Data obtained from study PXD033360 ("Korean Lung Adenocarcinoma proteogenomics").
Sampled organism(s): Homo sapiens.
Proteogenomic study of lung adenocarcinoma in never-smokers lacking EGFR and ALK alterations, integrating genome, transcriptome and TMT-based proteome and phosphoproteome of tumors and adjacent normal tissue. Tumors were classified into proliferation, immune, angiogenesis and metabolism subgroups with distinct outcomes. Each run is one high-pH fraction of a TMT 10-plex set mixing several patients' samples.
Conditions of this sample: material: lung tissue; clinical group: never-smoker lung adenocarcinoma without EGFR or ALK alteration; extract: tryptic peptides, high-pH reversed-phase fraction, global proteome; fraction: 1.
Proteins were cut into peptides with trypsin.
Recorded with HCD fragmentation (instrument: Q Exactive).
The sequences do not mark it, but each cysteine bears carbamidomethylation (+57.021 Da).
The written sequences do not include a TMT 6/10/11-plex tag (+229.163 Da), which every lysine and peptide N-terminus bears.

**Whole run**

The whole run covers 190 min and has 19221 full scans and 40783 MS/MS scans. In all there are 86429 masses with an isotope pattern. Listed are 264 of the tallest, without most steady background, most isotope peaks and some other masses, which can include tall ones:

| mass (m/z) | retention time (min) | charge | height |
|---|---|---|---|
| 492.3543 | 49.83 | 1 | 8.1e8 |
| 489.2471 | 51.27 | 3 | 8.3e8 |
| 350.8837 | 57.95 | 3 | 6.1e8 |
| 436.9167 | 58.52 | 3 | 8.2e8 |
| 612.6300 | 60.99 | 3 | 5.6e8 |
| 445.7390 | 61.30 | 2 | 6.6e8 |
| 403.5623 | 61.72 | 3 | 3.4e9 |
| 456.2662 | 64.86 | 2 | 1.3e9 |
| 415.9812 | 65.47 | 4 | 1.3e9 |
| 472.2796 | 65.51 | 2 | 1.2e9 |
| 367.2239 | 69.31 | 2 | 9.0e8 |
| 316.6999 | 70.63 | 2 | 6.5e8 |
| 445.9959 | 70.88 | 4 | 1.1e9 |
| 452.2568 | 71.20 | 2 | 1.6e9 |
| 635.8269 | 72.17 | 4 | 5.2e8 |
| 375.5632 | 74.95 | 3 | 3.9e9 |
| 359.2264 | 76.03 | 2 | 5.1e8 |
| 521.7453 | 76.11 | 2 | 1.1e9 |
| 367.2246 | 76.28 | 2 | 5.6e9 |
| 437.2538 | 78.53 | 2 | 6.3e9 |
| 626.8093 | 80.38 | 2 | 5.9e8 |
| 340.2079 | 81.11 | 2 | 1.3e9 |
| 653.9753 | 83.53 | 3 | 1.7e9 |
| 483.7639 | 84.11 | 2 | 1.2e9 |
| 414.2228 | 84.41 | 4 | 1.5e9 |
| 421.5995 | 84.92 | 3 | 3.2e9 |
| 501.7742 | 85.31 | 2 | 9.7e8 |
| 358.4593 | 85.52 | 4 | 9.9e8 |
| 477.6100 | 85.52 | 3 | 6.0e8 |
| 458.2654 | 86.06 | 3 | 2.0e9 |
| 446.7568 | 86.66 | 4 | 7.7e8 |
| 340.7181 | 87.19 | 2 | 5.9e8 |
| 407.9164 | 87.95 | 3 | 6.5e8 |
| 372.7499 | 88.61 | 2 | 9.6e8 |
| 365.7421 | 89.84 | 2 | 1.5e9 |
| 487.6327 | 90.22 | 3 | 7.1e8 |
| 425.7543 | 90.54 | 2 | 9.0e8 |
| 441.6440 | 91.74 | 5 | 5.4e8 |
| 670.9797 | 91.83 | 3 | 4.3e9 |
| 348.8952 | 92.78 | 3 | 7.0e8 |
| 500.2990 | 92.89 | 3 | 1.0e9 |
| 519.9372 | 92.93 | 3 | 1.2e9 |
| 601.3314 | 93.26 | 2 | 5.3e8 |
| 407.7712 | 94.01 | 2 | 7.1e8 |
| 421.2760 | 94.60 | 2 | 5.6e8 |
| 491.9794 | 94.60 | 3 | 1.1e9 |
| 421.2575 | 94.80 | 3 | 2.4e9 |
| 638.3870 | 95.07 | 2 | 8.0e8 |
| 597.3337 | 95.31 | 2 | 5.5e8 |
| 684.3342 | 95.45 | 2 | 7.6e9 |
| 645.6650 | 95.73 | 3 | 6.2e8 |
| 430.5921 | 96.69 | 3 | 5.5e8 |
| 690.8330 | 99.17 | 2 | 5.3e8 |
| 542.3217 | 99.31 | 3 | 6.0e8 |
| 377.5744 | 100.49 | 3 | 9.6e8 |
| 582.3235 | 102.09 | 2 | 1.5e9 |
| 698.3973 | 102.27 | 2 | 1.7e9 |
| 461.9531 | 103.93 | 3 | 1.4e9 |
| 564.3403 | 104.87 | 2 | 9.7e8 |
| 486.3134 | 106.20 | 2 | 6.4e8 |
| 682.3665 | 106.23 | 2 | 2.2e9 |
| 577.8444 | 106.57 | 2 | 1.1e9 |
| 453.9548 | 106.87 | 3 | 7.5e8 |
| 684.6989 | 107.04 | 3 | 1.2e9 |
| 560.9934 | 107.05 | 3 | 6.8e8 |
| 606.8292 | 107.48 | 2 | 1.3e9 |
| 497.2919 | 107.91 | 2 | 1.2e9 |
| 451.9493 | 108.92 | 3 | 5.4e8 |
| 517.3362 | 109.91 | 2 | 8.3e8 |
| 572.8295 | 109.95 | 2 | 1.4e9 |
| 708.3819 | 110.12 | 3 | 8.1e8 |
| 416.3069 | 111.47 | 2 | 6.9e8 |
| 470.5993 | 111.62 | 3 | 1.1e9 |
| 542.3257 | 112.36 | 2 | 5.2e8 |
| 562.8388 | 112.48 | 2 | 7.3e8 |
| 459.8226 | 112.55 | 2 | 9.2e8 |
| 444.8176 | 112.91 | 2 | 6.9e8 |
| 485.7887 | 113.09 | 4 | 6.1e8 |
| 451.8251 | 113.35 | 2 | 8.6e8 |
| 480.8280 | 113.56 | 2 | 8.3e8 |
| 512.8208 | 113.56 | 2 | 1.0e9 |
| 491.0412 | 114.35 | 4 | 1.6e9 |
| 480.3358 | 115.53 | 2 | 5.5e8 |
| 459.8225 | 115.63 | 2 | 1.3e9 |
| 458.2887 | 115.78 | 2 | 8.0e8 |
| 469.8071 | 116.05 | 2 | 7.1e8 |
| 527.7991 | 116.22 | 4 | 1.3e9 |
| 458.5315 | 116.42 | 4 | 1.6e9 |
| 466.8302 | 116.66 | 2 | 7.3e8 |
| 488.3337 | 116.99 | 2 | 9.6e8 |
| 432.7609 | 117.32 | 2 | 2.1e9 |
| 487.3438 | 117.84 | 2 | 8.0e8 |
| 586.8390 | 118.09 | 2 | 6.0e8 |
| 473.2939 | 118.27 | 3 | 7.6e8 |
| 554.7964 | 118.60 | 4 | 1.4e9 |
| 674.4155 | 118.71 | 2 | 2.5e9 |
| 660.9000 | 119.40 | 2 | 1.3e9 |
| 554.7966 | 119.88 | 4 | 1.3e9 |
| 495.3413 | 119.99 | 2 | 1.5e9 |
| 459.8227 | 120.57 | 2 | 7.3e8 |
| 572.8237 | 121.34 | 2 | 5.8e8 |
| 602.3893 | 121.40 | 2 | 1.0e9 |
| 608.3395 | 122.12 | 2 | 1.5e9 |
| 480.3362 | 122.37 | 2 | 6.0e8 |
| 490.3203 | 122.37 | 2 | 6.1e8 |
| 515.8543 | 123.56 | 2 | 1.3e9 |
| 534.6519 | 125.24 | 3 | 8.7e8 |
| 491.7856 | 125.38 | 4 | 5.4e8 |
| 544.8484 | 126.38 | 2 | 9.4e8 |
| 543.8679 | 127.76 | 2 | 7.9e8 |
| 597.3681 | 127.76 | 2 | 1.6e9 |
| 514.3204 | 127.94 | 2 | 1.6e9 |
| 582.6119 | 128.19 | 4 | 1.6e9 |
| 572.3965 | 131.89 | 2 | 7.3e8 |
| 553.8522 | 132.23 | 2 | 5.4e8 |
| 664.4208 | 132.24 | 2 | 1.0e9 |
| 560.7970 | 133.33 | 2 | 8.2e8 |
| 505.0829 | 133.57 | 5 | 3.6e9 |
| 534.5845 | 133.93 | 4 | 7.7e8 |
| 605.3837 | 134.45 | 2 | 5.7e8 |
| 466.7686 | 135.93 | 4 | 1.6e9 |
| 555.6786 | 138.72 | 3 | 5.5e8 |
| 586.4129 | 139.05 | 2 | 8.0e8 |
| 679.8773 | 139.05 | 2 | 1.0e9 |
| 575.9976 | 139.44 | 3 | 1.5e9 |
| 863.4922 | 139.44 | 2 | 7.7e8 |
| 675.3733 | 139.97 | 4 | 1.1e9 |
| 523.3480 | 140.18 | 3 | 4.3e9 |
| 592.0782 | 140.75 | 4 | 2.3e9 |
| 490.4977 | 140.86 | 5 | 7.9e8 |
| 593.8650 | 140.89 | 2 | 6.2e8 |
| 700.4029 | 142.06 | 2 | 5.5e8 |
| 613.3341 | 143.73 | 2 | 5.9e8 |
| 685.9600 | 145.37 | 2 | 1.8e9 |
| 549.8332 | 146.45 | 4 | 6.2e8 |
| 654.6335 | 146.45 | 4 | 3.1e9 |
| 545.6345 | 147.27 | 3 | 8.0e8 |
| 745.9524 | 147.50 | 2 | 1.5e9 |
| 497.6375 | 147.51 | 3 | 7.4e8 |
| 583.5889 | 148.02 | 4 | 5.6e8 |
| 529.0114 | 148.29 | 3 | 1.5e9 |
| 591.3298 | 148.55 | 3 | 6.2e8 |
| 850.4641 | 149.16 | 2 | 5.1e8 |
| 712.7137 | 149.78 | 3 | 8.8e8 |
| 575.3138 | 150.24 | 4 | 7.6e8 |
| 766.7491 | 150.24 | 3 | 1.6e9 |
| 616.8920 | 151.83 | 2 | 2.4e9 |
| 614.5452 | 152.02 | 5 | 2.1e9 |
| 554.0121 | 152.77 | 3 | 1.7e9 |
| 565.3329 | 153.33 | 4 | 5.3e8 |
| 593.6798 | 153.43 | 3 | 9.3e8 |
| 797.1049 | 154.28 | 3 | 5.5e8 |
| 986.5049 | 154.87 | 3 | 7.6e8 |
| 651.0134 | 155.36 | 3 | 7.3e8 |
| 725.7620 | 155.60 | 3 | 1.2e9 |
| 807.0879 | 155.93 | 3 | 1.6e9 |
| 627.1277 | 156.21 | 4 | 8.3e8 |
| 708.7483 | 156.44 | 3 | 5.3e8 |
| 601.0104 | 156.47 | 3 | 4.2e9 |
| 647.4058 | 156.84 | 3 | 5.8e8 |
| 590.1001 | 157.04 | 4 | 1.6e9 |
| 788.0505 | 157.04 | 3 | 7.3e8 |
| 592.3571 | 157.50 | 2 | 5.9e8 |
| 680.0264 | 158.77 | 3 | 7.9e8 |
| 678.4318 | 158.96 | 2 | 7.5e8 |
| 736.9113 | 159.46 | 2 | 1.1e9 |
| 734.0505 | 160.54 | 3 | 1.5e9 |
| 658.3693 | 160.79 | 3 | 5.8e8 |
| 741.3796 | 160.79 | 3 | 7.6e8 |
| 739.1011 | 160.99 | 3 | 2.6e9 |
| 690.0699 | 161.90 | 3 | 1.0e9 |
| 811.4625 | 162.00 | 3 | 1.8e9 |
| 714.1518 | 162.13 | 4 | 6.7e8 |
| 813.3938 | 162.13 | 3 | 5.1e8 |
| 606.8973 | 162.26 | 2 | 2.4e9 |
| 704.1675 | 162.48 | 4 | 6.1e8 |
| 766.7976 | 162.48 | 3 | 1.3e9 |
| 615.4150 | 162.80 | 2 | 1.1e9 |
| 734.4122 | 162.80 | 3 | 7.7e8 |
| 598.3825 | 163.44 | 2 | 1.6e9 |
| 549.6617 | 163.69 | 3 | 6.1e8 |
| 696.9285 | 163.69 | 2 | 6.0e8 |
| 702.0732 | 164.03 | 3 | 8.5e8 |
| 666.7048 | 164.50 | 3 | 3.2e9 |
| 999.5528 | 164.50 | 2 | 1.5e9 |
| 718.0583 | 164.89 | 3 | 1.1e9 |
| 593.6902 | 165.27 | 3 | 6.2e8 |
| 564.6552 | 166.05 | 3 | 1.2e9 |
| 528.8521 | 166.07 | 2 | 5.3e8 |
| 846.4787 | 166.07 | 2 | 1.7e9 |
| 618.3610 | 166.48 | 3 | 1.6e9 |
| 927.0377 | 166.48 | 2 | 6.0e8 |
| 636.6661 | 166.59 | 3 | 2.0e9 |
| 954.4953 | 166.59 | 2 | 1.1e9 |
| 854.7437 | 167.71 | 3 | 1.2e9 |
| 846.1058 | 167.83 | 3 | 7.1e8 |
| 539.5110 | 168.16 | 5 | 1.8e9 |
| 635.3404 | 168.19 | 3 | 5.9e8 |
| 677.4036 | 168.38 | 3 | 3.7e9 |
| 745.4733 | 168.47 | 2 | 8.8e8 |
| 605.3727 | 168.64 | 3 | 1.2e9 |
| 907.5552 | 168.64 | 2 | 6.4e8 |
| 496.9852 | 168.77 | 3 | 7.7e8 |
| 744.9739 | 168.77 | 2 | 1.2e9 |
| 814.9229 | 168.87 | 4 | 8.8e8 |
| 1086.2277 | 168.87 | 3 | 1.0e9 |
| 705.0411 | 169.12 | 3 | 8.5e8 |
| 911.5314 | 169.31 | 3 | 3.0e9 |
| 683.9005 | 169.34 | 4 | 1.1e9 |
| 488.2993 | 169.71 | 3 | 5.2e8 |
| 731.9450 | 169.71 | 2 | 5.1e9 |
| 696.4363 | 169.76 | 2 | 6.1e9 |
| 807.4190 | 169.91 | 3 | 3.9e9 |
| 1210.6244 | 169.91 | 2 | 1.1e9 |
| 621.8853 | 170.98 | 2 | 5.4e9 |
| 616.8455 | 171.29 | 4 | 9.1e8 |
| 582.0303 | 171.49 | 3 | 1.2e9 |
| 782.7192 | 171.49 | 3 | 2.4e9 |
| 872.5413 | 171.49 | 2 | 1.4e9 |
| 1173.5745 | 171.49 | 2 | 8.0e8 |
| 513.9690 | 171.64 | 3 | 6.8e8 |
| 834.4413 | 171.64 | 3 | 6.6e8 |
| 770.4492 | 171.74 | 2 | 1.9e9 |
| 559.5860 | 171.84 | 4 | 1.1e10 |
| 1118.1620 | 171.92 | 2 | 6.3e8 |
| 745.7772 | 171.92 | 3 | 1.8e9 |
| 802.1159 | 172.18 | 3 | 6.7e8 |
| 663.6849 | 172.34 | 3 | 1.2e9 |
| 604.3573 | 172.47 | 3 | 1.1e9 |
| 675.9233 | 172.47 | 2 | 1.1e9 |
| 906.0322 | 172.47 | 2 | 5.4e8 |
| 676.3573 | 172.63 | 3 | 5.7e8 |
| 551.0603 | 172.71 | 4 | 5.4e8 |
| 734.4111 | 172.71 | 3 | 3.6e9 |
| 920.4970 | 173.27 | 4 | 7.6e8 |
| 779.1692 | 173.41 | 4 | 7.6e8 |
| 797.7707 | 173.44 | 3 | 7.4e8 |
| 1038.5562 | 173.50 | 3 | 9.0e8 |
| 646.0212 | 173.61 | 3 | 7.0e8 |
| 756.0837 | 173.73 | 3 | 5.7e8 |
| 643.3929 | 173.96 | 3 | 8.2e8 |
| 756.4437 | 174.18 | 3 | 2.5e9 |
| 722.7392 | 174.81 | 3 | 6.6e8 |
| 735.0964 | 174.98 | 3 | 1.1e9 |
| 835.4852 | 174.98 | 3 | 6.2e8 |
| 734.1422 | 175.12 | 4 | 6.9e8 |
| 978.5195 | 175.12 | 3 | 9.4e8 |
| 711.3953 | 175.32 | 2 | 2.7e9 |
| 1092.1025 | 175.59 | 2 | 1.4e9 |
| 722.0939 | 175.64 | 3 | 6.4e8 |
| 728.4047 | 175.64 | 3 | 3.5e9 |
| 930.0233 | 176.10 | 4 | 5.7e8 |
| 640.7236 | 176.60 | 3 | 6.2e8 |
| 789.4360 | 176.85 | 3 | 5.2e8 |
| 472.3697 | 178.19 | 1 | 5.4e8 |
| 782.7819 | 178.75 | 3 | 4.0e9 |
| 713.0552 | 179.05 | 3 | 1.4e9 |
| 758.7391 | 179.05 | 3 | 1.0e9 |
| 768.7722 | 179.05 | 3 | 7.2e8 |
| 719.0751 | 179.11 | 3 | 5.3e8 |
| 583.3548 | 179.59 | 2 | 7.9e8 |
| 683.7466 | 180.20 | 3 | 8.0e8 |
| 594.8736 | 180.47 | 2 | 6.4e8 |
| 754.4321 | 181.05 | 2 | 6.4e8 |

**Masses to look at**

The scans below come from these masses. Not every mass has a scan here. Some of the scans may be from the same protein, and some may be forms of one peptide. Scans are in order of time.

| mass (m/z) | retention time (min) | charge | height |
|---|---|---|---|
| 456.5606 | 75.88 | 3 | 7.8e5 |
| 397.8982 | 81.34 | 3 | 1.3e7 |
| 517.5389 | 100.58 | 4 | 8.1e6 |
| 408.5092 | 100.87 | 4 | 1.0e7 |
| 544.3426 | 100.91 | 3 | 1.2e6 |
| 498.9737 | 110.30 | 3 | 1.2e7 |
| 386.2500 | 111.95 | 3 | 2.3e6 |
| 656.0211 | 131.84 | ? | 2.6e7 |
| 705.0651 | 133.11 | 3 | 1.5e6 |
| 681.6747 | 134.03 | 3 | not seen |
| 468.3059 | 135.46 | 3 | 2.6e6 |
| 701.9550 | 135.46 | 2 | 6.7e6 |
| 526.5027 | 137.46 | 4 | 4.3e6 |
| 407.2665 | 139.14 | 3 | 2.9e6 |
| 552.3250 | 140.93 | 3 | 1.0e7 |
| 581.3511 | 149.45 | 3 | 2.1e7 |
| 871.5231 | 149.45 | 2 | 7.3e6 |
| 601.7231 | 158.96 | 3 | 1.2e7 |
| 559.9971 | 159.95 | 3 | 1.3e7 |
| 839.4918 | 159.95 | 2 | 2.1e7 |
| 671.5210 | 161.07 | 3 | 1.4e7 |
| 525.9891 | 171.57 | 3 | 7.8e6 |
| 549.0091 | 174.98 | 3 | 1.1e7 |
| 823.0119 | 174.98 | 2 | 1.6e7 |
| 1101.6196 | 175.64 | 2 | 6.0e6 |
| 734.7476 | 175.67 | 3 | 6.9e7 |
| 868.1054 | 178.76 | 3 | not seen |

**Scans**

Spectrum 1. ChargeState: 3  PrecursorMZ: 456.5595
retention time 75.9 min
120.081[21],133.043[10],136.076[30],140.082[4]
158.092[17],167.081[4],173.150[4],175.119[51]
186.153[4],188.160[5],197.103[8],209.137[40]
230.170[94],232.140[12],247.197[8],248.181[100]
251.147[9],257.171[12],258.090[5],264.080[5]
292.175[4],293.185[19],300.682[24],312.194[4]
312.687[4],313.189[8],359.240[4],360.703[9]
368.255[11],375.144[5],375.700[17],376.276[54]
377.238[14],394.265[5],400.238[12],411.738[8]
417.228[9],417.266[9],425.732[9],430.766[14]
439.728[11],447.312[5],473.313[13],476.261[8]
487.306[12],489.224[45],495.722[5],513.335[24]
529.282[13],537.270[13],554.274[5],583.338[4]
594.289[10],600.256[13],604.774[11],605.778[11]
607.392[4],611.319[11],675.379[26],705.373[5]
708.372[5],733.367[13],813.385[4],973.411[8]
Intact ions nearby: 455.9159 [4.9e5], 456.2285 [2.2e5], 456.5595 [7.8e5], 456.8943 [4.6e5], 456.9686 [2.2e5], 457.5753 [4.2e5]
Peak labels:
120.081	F immonium
133.043	C(cam) immonium
158.092	y1-NH3
175.119	y1
230.170	cleaved tag
232.140	y2
375.144	y3-NH3
375.700	b4++
377.238	b1
439.728	b5++
489.224	y4
495.722	y8++
537.270	b2
594.289	b3
600.256	y5-NH3
733.367	b4-NH3
813.385	y7-NH3
973.411	y8-NH3
What it could be:
1. FCGRQPCGR at M+1 (firm, 99%)
Protein: Tumor necrosis factor receptor type 1-associated DEATH domain protein (TRADD, Q15628)

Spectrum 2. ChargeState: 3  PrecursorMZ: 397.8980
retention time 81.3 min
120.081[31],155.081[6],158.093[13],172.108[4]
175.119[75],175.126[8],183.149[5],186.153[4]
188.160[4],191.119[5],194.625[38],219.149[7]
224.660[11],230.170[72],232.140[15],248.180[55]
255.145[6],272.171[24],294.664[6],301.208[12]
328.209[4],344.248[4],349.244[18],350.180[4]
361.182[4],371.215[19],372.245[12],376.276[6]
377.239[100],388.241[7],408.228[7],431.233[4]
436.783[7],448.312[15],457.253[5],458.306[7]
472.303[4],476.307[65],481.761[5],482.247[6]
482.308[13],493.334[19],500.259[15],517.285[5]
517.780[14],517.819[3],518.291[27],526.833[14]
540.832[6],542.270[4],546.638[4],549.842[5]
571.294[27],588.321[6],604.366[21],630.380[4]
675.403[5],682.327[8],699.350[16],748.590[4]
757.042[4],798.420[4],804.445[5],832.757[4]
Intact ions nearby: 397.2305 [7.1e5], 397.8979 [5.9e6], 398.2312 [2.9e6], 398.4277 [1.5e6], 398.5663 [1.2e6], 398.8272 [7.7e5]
Peak labels:
120.081	F immonium
158.093	y1-NH3
175.119	y1
194.625	y3++
230.170	cleaved tag
294.664	y5++
349.244	a1
350.180	y6-NH3++
371.215	y3-NH3
377.239	b1
388.241	y3
408.228	y7++
448.312	a2
476.307	b2
500.259	y4-NH3
517.285	y4
571.294	y5-NH3
588.321	y5
604.366	b3
675.403	b4
699.350	y6-NH3
798.420	y7-NH3
804.445	b5
What it could be:
1. FVQAEGRR (firm, 99%)
Protein: Tumor necrosis factor receptor type 1-associated DEATH domain protein (TRADD, Q15628)

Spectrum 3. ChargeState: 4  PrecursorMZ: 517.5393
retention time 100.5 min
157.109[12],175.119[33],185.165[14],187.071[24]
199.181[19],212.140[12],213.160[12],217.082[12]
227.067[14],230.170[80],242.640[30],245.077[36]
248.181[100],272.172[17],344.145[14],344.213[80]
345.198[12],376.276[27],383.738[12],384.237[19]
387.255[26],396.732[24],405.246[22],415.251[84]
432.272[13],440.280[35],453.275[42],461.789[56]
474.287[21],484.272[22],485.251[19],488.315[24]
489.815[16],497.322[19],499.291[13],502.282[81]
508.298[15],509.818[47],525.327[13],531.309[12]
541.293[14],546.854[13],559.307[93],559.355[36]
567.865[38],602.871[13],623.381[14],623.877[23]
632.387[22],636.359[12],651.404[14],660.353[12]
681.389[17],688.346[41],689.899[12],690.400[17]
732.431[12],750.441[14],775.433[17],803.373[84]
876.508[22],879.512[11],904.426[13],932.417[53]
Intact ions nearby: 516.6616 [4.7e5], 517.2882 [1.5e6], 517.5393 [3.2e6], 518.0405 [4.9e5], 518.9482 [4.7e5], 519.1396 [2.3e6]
Peak labels:
157.109	y1-H2O
175.119	y1
185.165	int(VL-CO)
187.071	int(GE)
213.160	int(VL)
217.082	int(ED-CO)
227.067	int(ED-H2O)
230.170	cleaved tag
245.077	int(ED)
272.172	y2
344.145	int(DEV)
344.213	b1
387.255	a2
396.732	y7-NH3++
405.246	y7++
415.251	b2
453.275	y8-NH3++
461.789	y8++
474.287	a3
484.272	b3-H2O
485.251	b3-NH3
502.282	b3
508.298	y4-NH3
509.818	y9-NH3++
525.327	y4
531.309	a4
541.293	b4-H2O
559.307	b4
559.355	y10-NH3++
567.865	y10++
623.381	y11-H2O++
623.877	y11-NH3++
632.387	y11++
660.353	a5
681.389	y12-NH3++
688.346	b5
689.899	y12++
690.400	y12++ M+1
803.373	b6
904.426	a7
932.417	b7
What it could be:
1. NASGEDEVLLGARPRPR at M+1 (firm, 99%)
Protein: ATP-binding cassette sub-family C member 3 (ABCC3, O15438)

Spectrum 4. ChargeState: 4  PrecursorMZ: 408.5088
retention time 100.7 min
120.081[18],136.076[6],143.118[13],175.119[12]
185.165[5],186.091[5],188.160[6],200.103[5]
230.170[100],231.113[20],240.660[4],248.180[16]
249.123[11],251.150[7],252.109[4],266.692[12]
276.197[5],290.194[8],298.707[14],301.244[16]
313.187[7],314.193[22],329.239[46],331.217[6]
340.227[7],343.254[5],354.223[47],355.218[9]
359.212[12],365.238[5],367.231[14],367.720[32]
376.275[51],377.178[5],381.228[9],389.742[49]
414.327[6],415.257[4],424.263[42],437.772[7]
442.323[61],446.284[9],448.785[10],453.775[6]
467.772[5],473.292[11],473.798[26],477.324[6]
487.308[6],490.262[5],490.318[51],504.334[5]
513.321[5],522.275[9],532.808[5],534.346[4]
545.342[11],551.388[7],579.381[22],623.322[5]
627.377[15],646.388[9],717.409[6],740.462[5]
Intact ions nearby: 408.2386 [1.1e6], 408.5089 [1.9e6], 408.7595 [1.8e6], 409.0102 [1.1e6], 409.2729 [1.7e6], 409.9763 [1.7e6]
Peak labels:
200.103	int(QA)
230.170	cleaved tag
251.150	int(LH)
252.109	int(HN)
290.194	b3++
301.244	a1
313.187	int(QAL)
314.193	y3++
329.239	b1
354.223	b4++
376.275	y1
381.228	b5-NH3++
389.742	b5++
414.327	a2
437.772	b6-NH3++
442.323	b2
446.284	b6++
473.292	y2-NH3
490.318	y2
551.388	a3
579.381	b3
627.377	y3
740.462	y4
What it could be:
1. VLHQALLHNK (firm, 99%)
Protein: ATP-binding cassette sub-family C member 3 (ABCC3, O15438)

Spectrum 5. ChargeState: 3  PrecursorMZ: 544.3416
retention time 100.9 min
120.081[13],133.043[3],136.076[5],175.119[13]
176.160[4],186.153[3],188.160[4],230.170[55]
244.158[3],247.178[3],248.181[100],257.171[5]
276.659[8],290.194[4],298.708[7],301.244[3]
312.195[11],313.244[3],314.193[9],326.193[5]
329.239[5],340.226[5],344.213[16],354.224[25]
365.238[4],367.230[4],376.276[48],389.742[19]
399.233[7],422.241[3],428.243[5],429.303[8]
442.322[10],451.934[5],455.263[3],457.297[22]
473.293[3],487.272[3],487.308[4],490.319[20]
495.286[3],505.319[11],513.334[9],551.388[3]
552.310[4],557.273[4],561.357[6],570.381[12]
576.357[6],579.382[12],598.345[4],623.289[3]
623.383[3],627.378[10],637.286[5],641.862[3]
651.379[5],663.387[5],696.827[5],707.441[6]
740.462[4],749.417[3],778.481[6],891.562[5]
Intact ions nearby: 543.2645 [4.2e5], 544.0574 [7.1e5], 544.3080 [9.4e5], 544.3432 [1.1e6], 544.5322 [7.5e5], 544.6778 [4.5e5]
Same neutral mass as scan 4, in a different charge state and at about the same time. The peaks in common include that scan's b3++, b4++, b5++, y1, y2, y3, y3++ and y4.
Peak labels:
230.170	cleaved tag
290.194	b3++
301.244	a1
314.193	y3++
329.239	b1
354.224	b4++
376.276	y1
389.742	b5++
442.322	b2
473.293	y2-NH3
490.319	y2
551.388	a3
579.382	b3
627.378	y3
707.441	b4
740.462	y4
778.481	b5
891.562	b6
What it could be:
1. VLHQALLHNK (firm, 99%)
Protein: ATP-binding cassette sub-family C member 3 (ABCC3, O15438)

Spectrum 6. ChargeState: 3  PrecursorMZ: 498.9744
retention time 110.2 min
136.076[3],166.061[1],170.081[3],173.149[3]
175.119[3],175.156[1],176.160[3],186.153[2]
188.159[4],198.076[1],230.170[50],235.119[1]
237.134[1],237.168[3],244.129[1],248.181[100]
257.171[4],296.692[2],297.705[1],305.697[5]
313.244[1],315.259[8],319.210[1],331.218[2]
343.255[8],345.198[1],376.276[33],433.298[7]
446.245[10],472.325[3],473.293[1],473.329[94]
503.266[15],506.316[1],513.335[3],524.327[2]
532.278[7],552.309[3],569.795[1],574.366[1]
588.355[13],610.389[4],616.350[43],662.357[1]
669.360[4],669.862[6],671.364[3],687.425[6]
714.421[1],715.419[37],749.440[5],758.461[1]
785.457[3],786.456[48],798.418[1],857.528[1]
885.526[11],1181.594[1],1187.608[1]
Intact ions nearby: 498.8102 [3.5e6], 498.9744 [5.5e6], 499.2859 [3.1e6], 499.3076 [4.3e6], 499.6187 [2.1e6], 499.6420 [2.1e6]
Peak labels:
230.170	cleaved tag
235.119	int(HP)
237.134	int(VH)
237.168	y2++
305.697	y3++
331.218	b1
376.276	y1
446.245	b2
473.329	y2
503.266	b3
588.355	a4
610.389	y3
616.350	b4
687.425	a5
715.419	b5
758.461	a6
786.456	b6
857.528	a7
885.526	b7
What it could be:
1. TDGLVAVHPK (firm, 99%)
Protein: ATP-dependent DNA/RNA helicase DHX36 (DHX36, Q9H2U1)

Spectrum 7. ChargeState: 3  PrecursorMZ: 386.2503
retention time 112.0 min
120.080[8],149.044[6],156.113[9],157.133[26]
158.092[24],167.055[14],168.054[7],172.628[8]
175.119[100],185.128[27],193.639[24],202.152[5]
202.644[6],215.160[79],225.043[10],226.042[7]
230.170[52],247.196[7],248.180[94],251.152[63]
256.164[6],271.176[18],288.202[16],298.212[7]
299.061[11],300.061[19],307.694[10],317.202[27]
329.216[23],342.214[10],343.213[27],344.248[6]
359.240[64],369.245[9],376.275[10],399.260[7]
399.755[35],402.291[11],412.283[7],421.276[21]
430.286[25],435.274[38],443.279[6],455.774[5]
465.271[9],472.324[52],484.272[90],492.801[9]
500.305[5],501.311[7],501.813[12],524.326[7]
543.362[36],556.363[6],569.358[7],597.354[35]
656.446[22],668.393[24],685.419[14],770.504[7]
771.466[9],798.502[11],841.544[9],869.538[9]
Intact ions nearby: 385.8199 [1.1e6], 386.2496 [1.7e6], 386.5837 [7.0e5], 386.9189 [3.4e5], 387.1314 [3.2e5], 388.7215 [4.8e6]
Peak labels:
158.092	y1-NH3
175.119	y1
193.639	b1++
230.170	cleaved tag
271.176	y2-NH3
288.202	y2
298.212	int(LAL)
342.214	y3-NH3
343.213	b4++
359.240	y3
399.755	b5++
435.274	b6++
472.324	y4
668.393	b4-NH3
685.419	b4
770.504	a5
771.466	y7
798.502	b5
841.544	a6
869.538	b6
What it could be:
1. RLGELALR (firm, 98%)
Protein: Kinesin-like protein KIF12 (KIF12, Q96FN5)

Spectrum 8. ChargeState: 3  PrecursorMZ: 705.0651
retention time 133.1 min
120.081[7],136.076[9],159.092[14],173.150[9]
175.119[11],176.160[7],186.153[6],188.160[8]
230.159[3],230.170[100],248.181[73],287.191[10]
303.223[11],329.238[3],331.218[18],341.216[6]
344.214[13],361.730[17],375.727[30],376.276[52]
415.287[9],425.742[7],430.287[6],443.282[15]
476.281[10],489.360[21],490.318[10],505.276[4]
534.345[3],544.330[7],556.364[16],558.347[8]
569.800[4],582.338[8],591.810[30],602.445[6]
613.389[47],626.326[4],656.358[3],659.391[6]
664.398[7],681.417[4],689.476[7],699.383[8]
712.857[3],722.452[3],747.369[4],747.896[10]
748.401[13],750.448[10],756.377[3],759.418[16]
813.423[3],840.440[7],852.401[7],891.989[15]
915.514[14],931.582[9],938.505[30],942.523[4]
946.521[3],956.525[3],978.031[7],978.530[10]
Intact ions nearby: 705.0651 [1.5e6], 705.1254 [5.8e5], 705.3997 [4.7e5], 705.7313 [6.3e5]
Peak labels:
159.092	W immonium
230.170	cleaved tag
303.223	a1
331.218	b1
341.216	b4++
376.276	y1
425.742	b5-NH3++
489.360	y2
591.810	b8++
602.445	y3
664.398	b4-NH3
689.476	y4
699.383	p-NH3+++
712.857	b10++
747.369	b11-H2O++
756.377	b11++
891.989	y13++
931.582	y6
What it could be:
1. TPPRWAEDQNSLLK (firm, 99%)
Protein: E3 SUMO-protein ligase RanBP2 (RANBP2, P49792) (or a close relative)

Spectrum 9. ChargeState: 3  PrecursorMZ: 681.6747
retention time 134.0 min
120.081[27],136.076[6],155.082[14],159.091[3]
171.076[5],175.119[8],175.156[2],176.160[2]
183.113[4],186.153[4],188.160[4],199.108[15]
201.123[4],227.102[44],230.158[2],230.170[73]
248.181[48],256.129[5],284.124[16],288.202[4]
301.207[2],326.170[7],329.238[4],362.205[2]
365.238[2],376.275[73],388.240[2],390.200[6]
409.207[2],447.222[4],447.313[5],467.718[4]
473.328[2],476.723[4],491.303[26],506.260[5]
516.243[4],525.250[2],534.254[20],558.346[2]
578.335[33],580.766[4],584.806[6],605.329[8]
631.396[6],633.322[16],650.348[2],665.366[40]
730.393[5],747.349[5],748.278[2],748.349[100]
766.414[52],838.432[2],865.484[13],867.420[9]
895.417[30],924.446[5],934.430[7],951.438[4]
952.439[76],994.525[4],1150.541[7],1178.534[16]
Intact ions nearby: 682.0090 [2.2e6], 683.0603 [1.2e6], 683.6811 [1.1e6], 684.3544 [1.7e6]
Peak labels:
120.081	F immonium
155.082	int(GP)
183.113	int(VT-H2O)
199.108	int(PE-CO)
201.123	int(VT)
227.102	int(PE)
230.170	cleaved tag
284.124	int(GPE)
326.170	int(PEV)
362.205	a1
376.275	y1
390.200	b1
447.222	b2
491.303	y2
506.260	a3
516.243	b3-H2O
534.254	b3
578.335	y3
605.329	a4
633.322	b4
665.366	y4
748.349	b5
766.414	y5
865.484	y6
867.420	a6
895.417	b6
924.446	a7
934.430	b7-H2O
952.439	b7
994.525	y7
1150.541	a9
1178.534	b9
What it could be:
1. CGSVDFGPEVTSSDK (firm, 99%)
Protein: Vacuolar protein sorting-associated protein 33B (VPS33B, Q9H267)

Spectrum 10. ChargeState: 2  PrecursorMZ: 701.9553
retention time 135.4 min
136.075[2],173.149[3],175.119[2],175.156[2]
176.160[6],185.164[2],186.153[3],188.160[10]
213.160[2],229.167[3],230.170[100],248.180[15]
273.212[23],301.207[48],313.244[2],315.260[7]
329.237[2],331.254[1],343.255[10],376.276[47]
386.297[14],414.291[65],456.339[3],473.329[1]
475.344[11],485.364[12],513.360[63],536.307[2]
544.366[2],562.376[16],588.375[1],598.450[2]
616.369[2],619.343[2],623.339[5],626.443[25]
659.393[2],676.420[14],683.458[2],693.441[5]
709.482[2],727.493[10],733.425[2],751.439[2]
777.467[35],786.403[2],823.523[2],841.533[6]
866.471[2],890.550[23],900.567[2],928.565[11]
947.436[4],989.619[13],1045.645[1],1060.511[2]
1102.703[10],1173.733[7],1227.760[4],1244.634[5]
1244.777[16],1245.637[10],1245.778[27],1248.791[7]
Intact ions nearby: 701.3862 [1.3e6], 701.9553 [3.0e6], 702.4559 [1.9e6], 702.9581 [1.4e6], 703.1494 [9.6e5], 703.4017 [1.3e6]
Peak labels:
185.164	int(LV-CO)
213.160	int(LV)
230.170	cleaved tag
273.212	a1
301.207	b1
376.276	y1
386.297	a2
414.291	b2
475.344	y2
485.364	a3
513.360	b3
544.366	y3-H2O
562.376	y3
598.450	a4
626.443	b4
659.393	y4-NH3
676.420	y4
693.441	p-NH3++
709.482	b5-H2O
727.493	b5
777.467	y5
823.523	b6-H2O
841.533	b6
890.550	y6
900.567	a7
928.565	b7
989.619	y7
1102.703	y8
What it could be:
1. ALVITNSVK (firm, 99%)
Protein: ATP-binding cassette sub-family C member 3 (ABCC3, O15438)

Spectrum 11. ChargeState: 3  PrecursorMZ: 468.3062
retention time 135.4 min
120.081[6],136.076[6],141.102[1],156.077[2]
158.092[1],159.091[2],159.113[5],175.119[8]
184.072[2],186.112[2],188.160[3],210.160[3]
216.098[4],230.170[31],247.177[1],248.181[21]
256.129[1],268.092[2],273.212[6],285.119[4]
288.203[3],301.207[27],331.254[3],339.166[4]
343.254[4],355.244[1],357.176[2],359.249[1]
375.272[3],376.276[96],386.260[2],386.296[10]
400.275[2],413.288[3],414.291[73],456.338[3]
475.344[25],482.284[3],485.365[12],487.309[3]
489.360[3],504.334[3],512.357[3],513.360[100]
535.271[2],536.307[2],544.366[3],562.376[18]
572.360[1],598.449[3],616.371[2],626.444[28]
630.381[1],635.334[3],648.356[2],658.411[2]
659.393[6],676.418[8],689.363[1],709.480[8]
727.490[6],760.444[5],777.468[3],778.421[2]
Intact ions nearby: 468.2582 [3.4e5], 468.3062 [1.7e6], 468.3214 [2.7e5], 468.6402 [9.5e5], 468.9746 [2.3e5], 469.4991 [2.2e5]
The same neutral mass as scan 10, in a different charge state and at about the same time. Recurring here: that scan's b3, b4, b5, y1, y2, y3, y4 and y5.
Peak labels:
216.098	int(TN)
230.170	cleaved tag
273.212	a1
301.207	b1
359.249	y1-NH3
376.276	y1
386.296	a2
414.291	b2
475.344	y2
485.365	a3
513.360	b3
544.366	y3-H2O
562.376	y3
598.449	a4
626.444	b4
658.411	y4-H2O
659.393	y4-NH3
676.418	y4
709.480	b5-H2O
727.490	b5
760.444	y5-NH3
777.468	y5
What it could be:
1. ALVITNSVK (firm, 99%)
Protein: ATP-binding cassette sub-family C member 3 (ABCC3, O15438)

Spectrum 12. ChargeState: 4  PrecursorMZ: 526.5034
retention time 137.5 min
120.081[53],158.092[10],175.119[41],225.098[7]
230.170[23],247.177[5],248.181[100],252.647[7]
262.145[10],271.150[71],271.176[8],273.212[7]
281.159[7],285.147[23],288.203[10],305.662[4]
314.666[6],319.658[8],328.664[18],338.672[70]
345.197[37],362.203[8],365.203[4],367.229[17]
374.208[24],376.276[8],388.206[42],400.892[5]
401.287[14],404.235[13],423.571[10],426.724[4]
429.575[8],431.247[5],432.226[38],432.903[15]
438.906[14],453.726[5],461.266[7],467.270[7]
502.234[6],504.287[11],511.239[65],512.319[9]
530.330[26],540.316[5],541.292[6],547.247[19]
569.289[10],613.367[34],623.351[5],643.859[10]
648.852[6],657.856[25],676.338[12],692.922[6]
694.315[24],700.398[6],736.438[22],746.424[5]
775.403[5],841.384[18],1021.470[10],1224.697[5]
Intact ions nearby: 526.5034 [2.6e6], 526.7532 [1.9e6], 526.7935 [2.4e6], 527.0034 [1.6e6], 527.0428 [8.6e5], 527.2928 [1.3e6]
Peak labels:
120.081	F immonium
158.092	y1-NH3
175.119	y1
230.170	cleaved tag
252.647	b2++
281.159	b3++
338.672	b4++
367.229	b1
388.206	b5++
453.726	b6++
502.234	b7-H2O++
504.287	b2
511.239	b7++
547.247	y4
676.338	b4
694.315	y5
775.403	b5
841.384	y6
1021.470	b7
What it could be:
1. HHGDVMDLQFFDQER (firm, 99%)
Protein: Nucleoporin Nup43 (NUP43, Q8NFH3)

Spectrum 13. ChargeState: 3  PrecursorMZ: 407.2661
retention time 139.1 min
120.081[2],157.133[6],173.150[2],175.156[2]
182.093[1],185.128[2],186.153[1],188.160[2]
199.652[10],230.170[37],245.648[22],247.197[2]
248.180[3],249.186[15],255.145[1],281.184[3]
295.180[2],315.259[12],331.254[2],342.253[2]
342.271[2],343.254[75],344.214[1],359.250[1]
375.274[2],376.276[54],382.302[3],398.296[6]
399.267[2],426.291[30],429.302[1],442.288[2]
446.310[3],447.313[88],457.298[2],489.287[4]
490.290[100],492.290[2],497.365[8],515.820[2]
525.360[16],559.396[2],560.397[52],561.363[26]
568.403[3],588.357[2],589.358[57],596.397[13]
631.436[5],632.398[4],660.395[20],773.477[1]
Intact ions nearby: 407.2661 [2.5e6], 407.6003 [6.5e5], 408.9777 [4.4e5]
Peak labels:
157.133	int(AL-CO)
185.128	int(AL)
230.170	cleaved tag
315.259	a1
343.254	b1
359.250	y1-NH3
376.276	y1
426.291	b2-CH4SO
429.302	y2-H2O
447.313	y2
490.290	b2
525.360	b3-CH4SO
560.397	y3
561.363	a3
589.358	b3
596.397	b4-CH4SO
631.436	y4
632.398	a4
660.395	b4
773.477	b5
What it could be:
1. LM[Oxidation]VALAK (firm, 99%)
Protein: Annexin A2 (ANXA2, P07355) (or a close relative)

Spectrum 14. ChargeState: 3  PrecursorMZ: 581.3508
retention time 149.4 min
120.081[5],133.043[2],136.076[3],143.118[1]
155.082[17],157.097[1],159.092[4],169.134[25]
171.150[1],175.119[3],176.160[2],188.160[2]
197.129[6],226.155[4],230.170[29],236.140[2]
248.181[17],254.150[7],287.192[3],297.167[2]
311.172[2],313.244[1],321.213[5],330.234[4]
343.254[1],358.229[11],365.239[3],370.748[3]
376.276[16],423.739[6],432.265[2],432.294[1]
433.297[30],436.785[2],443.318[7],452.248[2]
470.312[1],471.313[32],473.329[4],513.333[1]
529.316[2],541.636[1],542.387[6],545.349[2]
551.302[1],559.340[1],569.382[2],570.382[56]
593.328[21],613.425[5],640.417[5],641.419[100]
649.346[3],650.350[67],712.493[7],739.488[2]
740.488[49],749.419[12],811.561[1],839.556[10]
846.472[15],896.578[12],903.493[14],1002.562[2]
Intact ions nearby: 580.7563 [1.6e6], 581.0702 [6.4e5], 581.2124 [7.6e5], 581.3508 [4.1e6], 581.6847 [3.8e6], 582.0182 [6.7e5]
Peak labels:
133.043	C(cam) immonium
155.082	int(GP)
157.097	int(VG)
169.134	int(PV-CO)
197.129	int(PV)
230.170	cleaved tag
254.150	int(VGP)
287.192	b1
297.167	y3++
311.172	int(GPVG)
330.234	a2
358.229	b2
376.276	y1
423.739	y6++
433.297	y2
443.318	a3
452.248	y7++
471.313	b3
542.387	a4
570.382	b4
593.328	y3
613.425	a5
641.419	b5
650.350	y4
712.493	a6
740.488	b6
749.419	y5
811.561	a7
839.556	b7
846.472	y6
896.578	b8
903.493	y7
1002.562	y8
What it could be:
1. GALVAVVGPVGCGK (firm, 99%)
Protein: ATP-binding cassette sub-family C member 3 (ABCC3, O15438)

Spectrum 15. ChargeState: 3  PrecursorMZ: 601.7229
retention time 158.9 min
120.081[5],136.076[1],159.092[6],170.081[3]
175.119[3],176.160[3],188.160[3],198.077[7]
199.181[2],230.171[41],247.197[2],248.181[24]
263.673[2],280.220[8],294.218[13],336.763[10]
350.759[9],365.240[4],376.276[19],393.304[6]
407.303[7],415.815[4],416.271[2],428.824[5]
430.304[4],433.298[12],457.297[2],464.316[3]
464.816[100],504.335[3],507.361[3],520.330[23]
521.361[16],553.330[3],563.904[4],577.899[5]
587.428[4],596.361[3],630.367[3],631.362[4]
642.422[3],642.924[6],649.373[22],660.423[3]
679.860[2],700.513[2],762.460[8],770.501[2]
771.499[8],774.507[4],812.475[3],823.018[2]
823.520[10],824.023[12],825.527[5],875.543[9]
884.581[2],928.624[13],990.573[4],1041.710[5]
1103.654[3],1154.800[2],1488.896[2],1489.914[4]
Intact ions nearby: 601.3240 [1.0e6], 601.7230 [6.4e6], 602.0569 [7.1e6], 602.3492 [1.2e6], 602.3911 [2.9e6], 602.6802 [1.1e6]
Peak labels:
230.171	cleaved tag
294.218	b1++
350.759	b2++
376.276	y1
407.303	b3++
416.271	y2-NH3
433.298	y2
464.816	b4++
520.330	y3
521.361	b5++
577.899	b6++
587.428	b1
631.362	y4-H2O
642.422	b7++
649.373	y4
700.513	b2
762.460	y5
875.543	y6
928.624	b4
990.573	y7
1041.710	b5
1103.654	y8
1154.800	b6
What it could be:
1. KILDLIESGK (firm, 99%)
Protein: Aldehyde dehydrogenase 1A1 (ALDH1A1, P00352)

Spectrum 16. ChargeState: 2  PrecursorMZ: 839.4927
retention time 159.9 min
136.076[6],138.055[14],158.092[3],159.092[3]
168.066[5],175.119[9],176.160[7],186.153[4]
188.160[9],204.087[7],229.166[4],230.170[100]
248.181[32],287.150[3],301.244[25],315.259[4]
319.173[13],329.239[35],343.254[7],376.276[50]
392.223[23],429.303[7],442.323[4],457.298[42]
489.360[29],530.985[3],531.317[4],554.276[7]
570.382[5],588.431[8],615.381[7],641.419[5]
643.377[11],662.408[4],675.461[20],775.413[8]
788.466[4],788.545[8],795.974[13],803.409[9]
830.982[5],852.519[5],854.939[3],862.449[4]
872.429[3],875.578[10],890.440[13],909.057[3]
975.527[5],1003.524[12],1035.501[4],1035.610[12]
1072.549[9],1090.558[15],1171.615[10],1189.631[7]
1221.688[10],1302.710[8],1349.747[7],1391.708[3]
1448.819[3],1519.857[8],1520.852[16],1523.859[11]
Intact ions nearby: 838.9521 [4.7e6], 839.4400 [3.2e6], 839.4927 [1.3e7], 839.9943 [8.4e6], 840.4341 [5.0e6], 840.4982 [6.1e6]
Peak labels:
159.092	W immonium
230.170	cleaved tag
301.244	a1
329.239	b1
376.276	y1
429.303	a2
457.298	b2
489.360	y2
588.431	y3
615.381	a3
643.377	b3
675.461	y4
775.413	a4
788.545	y5
803.409	b4
830.982	p-NH3++
862.449	a5
872.429	b5-H2O
875.578	y6
890.440	b5
975.527	a6
1003.524	b6
1035.610	y7
1072.549	b7-H2O
1090.558	b7
1171.615	b8-H2O
1189.631	b8
1221.688	y8
1302.710	b9
1349.747	y9
What it could be:
1. VQWCSLSVIK (firm, 99%)
Protein: Unconventional myosin-VI (MYO6, Q9UM54)

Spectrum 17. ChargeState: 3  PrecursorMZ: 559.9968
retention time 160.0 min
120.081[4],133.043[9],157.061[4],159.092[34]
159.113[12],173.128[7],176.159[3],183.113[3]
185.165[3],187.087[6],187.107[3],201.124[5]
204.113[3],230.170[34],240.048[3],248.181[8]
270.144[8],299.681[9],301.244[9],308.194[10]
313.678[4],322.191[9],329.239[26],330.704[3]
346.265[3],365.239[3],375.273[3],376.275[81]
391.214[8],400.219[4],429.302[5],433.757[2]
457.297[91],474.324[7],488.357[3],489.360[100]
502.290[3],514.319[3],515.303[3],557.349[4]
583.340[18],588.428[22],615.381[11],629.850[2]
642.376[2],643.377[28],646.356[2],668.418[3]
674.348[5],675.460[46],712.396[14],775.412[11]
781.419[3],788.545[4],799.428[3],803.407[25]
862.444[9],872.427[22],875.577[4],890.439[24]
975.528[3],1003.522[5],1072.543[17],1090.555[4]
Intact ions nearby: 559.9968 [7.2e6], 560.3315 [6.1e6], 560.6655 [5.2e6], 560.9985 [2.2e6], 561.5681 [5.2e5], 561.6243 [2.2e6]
The same neutral mass as scan 16, at another charge and at about the same time. The peaks in common include that scan's b6, b7, y1, y2, y3, y4, y5 and y6.
Peak labels:
133.043	C(cam) immonium
159.092	W immonium
159.113	int(SV-CO)
173.128	int(SL-CO)
183.113	int(SL-H2O)
187.107	int(SV)
201.124	int(SL)
230.170	cleaved tag
301.244	a1
329.239	b1
376.275	y1
429.302	a2
457.297	b2
489.360	y2
588.428	y3
615.381	a3
643.377	b3
675.460	y4
775.412	a4
788.545	y5
803.407	b4
862.444	a5
872.427	b5-H2O
875.577	y6
890.439	b5
975.528	a6
1003.522	b6
1072.543	b7-H2O
1090.555	b7
What it could be:
1. VQWCSLSVIK (firm, 99%)
Protein: Unconventional myosin-VI (MYO6, Q9UM54)

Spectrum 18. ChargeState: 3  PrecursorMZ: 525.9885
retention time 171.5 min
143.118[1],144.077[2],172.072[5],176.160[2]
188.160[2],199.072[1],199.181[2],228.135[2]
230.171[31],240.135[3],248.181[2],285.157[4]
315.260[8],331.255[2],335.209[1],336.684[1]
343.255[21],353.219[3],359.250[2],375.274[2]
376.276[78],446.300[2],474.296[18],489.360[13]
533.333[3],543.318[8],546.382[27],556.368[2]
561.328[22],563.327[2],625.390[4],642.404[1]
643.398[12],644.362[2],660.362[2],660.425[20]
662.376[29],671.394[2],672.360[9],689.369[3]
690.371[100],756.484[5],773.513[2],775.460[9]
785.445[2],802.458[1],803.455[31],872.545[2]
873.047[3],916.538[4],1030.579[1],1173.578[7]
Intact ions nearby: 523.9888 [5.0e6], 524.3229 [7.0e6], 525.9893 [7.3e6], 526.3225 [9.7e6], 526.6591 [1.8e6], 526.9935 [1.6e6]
Peak labels:
144.077	int(NG-CO)
172.072	int(NG)
228.135	int(LN)
230.171	cleaved tag
285.157	int(LNG)
315.260	a1
343.255	b1
359.250	y1-NH3
376.276	y1
446.300	a2
474.296	b2
489.360	y2
533.333	a3
543.318	b3-H2O
546.382	y3
561.328	b3
643.398	y4-NH3
660.425	y4
662.376	a4
672.360	b4-H2O
690.371	b4
756.484	y5-NH3
773.513	y5
775.460	a5
785.445	b5-H2O
803.455	b5
916.538	b6
1030.579	b7
What it could be:
1. LMSEILNGIK (firm, 99%)
Protein: ATP-binding cassette sub-family C member 3 (ABCC3, O15438)

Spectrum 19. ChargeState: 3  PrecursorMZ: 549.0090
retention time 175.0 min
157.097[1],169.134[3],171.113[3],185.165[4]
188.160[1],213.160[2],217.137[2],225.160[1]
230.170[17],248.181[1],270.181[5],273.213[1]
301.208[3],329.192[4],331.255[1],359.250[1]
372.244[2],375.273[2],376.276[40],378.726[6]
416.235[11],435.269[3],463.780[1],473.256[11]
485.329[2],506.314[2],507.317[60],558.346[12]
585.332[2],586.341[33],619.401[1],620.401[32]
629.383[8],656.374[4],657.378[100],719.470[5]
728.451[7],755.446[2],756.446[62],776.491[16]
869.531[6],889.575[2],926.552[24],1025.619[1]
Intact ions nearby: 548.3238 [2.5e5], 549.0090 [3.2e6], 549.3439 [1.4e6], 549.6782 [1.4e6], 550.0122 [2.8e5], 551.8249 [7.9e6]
Peak labels:
157.097	int(GV)
171.113	int(GL)
185.165	int(VI-CO)
213.160	int(VI)
230.170	cleaved tag
270.181	int(VIG)
273.213	a1
301.208	b1
359.250	y1-NH3
376.276	y1
416.235	b2
473.256	b3
507.317	y2
558.346	a4
586.341	b4
620.401	y3
629.383	a5
657.378	b5
719.470	y4
728.451	a6
756.446	b6
776.491	y5
869.531	b7
889.575	y6
926.552	b8
1025.619	b9
What it could be:
1. ADGLAVIGVLMK (firm, 99%)
Protein: Carbonic anhydrase 1 (CA1, P00915)

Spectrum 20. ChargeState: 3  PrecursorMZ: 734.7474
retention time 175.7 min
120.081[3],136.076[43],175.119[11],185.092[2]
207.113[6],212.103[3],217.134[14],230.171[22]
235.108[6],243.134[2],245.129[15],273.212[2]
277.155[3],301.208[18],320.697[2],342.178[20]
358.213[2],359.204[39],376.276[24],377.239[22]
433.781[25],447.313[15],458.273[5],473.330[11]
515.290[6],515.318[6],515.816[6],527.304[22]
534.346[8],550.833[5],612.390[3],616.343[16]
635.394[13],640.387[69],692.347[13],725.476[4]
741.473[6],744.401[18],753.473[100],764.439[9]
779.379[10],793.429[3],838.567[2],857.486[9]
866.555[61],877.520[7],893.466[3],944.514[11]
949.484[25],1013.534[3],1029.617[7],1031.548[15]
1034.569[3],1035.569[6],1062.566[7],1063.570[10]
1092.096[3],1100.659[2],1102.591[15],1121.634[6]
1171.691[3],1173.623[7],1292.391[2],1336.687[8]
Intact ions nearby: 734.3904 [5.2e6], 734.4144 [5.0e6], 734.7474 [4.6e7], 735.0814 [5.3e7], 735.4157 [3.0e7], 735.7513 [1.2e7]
Peak labels:
136.076	Y immonium
175.119	y1
185.092	int(PS)
207.113	int(YA-CO)
230.171	cleaved tag
235.108	int(YA)
243.134	int(EL)
273.212	a1
277.155	int(IY)
301.208	b1
342.178	y3-NH3
359.204	y3
458.273	y4
515.290	y5
527.304	b3
612.390	a4
640.387	b4
725.476	a5
753.473	b5
866.555	b6
944.514	y9
1013.534	y10-H2O
1029.617	b7
1031.548	y10
1100.659	b8
1102.591	y11
1171.691	b9
1173.623	y12
1336.687	y13
What it could be:
1. APELLIYAASTLQSGVPSR (firm, 99%)
Protein: Immunoglobulin kappa variable 1D-8 (IGKV1D-8, A0A087WSZ0)

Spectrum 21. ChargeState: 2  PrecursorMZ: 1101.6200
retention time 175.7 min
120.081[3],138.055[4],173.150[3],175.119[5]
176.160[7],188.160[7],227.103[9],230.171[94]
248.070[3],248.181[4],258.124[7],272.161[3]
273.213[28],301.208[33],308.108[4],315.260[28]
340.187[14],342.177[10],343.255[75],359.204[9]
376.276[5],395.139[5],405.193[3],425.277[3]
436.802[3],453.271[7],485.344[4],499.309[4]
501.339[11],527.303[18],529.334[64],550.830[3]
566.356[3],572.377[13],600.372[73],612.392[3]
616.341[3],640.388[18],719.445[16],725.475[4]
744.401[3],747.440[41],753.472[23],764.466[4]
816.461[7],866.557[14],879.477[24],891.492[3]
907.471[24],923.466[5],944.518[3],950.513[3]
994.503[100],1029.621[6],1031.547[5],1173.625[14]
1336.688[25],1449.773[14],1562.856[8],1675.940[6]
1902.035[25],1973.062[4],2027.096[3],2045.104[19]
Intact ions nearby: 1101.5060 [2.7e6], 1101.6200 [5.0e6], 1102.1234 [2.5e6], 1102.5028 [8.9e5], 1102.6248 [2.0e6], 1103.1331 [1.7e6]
Same neutral mass as scan 20, at another charge and at about the same time. The peaks in common include scan 20's b6, b7, y1, y3, y9, y10, y12 and y13.
Peak labels:
175.119	y1
230.171	cleaved tag
273.213	a1
301.208	b1
340.187	int(PEL)
342.177	y3-NH3
359.204	y3
453.271	int(PELL)
499.309	a3
527.303	b3
566.356	int(PELLI)
612.392	a4
640.388	b4
725.475	a5
753.472	b5
866.557	b6
944.518	y9
1029.621	b7
1031.547	y10
1173.625	y12
1336.688	y13
1449.773	y14
1562.856	y15
1675.940	y16
1902.035	y18
What it could be:
1. APELLIYAASTLQSGVPSR (firm, 99%)
Protein: Immunoglobulin kappa variable 1D-8 (IGKV1D-8, A0A087WSZ0)

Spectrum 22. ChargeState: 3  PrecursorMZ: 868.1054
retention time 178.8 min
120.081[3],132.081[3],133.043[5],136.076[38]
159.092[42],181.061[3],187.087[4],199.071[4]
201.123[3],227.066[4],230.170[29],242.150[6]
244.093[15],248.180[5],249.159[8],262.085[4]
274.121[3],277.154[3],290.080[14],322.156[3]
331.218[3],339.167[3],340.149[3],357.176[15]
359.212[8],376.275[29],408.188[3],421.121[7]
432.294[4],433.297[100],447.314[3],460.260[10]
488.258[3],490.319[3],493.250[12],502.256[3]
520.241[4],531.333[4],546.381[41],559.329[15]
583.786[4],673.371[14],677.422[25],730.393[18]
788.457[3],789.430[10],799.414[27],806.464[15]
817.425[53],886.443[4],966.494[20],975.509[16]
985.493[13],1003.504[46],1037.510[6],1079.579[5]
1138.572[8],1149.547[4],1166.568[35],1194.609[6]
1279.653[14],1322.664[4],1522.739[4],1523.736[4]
Peak labels:
133.043	C(cam) immonium
136.076	Y immonium
159.092	W immonium
201.123	int(TV)
230.170	cleaved tag
242.150	int(IQ)
244.093	int(QD)
249.159	int(YI-CO)
262.085	int(CE-CO)
274.121	int(SW)
277.154	int(YI)
290.080	int(CE)
331.218	a1
357.176	int(IQD)
359.212	b1
376.275	y1
421.121	int(CEM)
433.297	y2
460.260	b2
520.241	int(YIQD)
531.333	a3
546.381	y3
559.329	b3
673.371	b4
677.422	y4
730.393	b5
788.457	y5-H2O
789.430	y5-NH3
799.414	b6-H2O
806.464	y5
817.425	b6
966.494	y6
975.509	a7
985.493	b7-H2O
1003.504	b7
1079.579	y7
1138.572	a8
1149.547	b8-NH3
1166.568	b8
1194.609	y8
1279.653	b9
1322.664	y9
1522.739	b11
1523.736	b11 M+1
What it could be:
1. ETVNGSWYIQDLCEMLGK at M+1 (firm, 99%)
Protein: Caspase-6 (CASP6, P55212)

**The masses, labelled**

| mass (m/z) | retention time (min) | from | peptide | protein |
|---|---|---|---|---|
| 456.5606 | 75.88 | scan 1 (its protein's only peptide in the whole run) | FCGRQPCGR at M+1 | TRADD (rests on one peptide) |
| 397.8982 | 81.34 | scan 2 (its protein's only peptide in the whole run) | FVQAEGRR | TRADD (rests on one peptide) |
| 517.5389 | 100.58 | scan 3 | NASGEDEVLLGARPRPR at M+1 | ABCC3 |
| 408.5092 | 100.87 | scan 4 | VLHQALLHNK | ABCC3 |
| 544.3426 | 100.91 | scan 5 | VLHQALLHNK | ABCC3 |
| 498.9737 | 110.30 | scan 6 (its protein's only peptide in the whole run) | TDGLVAVHPK | DHX36 (rests on one peptide) |
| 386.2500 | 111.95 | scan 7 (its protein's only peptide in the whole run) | RLGELALR | KIF12 (rests on one peptide) |
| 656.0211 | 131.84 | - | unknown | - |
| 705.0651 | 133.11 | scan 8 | TPPRWAEDQNSLLK | RANBP2 (or a close relative) |
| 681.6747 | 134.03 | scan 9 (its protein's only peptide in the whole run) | CGSVDFGPEVTSSDK | VPS33B (rests on one peptide) |
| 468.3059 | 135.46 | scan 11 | ALVITNSVK | ABCC3 |
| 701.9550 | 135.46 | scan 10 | ALVITNSVK | ABCC3 |
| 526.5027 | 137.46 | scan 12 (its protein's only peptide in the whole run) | HHGDVMDLQFFDQER | NUP43 (rests on one peptide) |
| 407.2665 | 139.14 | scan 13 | LM[Oxidation]VALAK | ANXA2 (or a close relative) |
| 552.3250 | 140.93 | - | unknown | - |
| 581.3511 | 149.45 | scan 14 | GALVAVVGPVGCGK | ABCC3 |
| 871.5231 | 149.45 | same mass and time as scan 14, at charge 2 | GALVAVVGPVGCGK | ABCC3 |
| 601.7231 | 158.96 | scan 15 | KILDLIESGK | ALDH1A1 |
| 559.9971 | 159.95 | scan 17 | VQWCSLSVIK | MYO6 |
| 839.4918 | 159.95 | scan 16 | VQWCSLSVIK | MYO6 |
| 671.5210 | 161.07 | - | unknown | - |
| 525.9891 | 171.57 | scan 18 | LMSEILNGIK | ABCC3 |
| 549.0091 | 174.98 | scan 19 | ADGLAVIGVLMK | CA1 |
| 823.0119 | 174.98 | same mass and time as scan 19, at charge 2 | ADGLAVIGVLMK | CA1 |
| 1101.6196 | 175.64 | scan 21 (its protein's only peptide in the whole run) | APELLIYAASTLQSGVPSR | IGKV1D-8 (rests on one peptide) |
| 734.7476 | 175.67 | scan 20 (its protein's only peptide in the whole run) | APELLIYAASTLQSGVPSR | IGKV1D-8 (rests on one peptide) |
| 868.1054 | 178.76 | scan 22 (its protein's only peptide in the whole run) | ETVNGSWYIQDLCEMLGK at M+1 | CASP6 (rests on one peptide) |

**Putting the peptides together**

- Scans 1 and 2: 2 peptides of Tumor necrosis factor receptor type 1-associated DEATH domain protein (TRADD, Q15628). These scans cover residues 77-85 and 272-279 of its 312 residues.
- Scans 3, 4, 5, 10, 11, 14 and 18: 5 peptides of ATP-binding cassette sub-family C member 3 (ABCC3, O15438). These scans cover residues 279-295, 393-401, 490-499, 654-667 and 1043-1052 of its 1527 residues.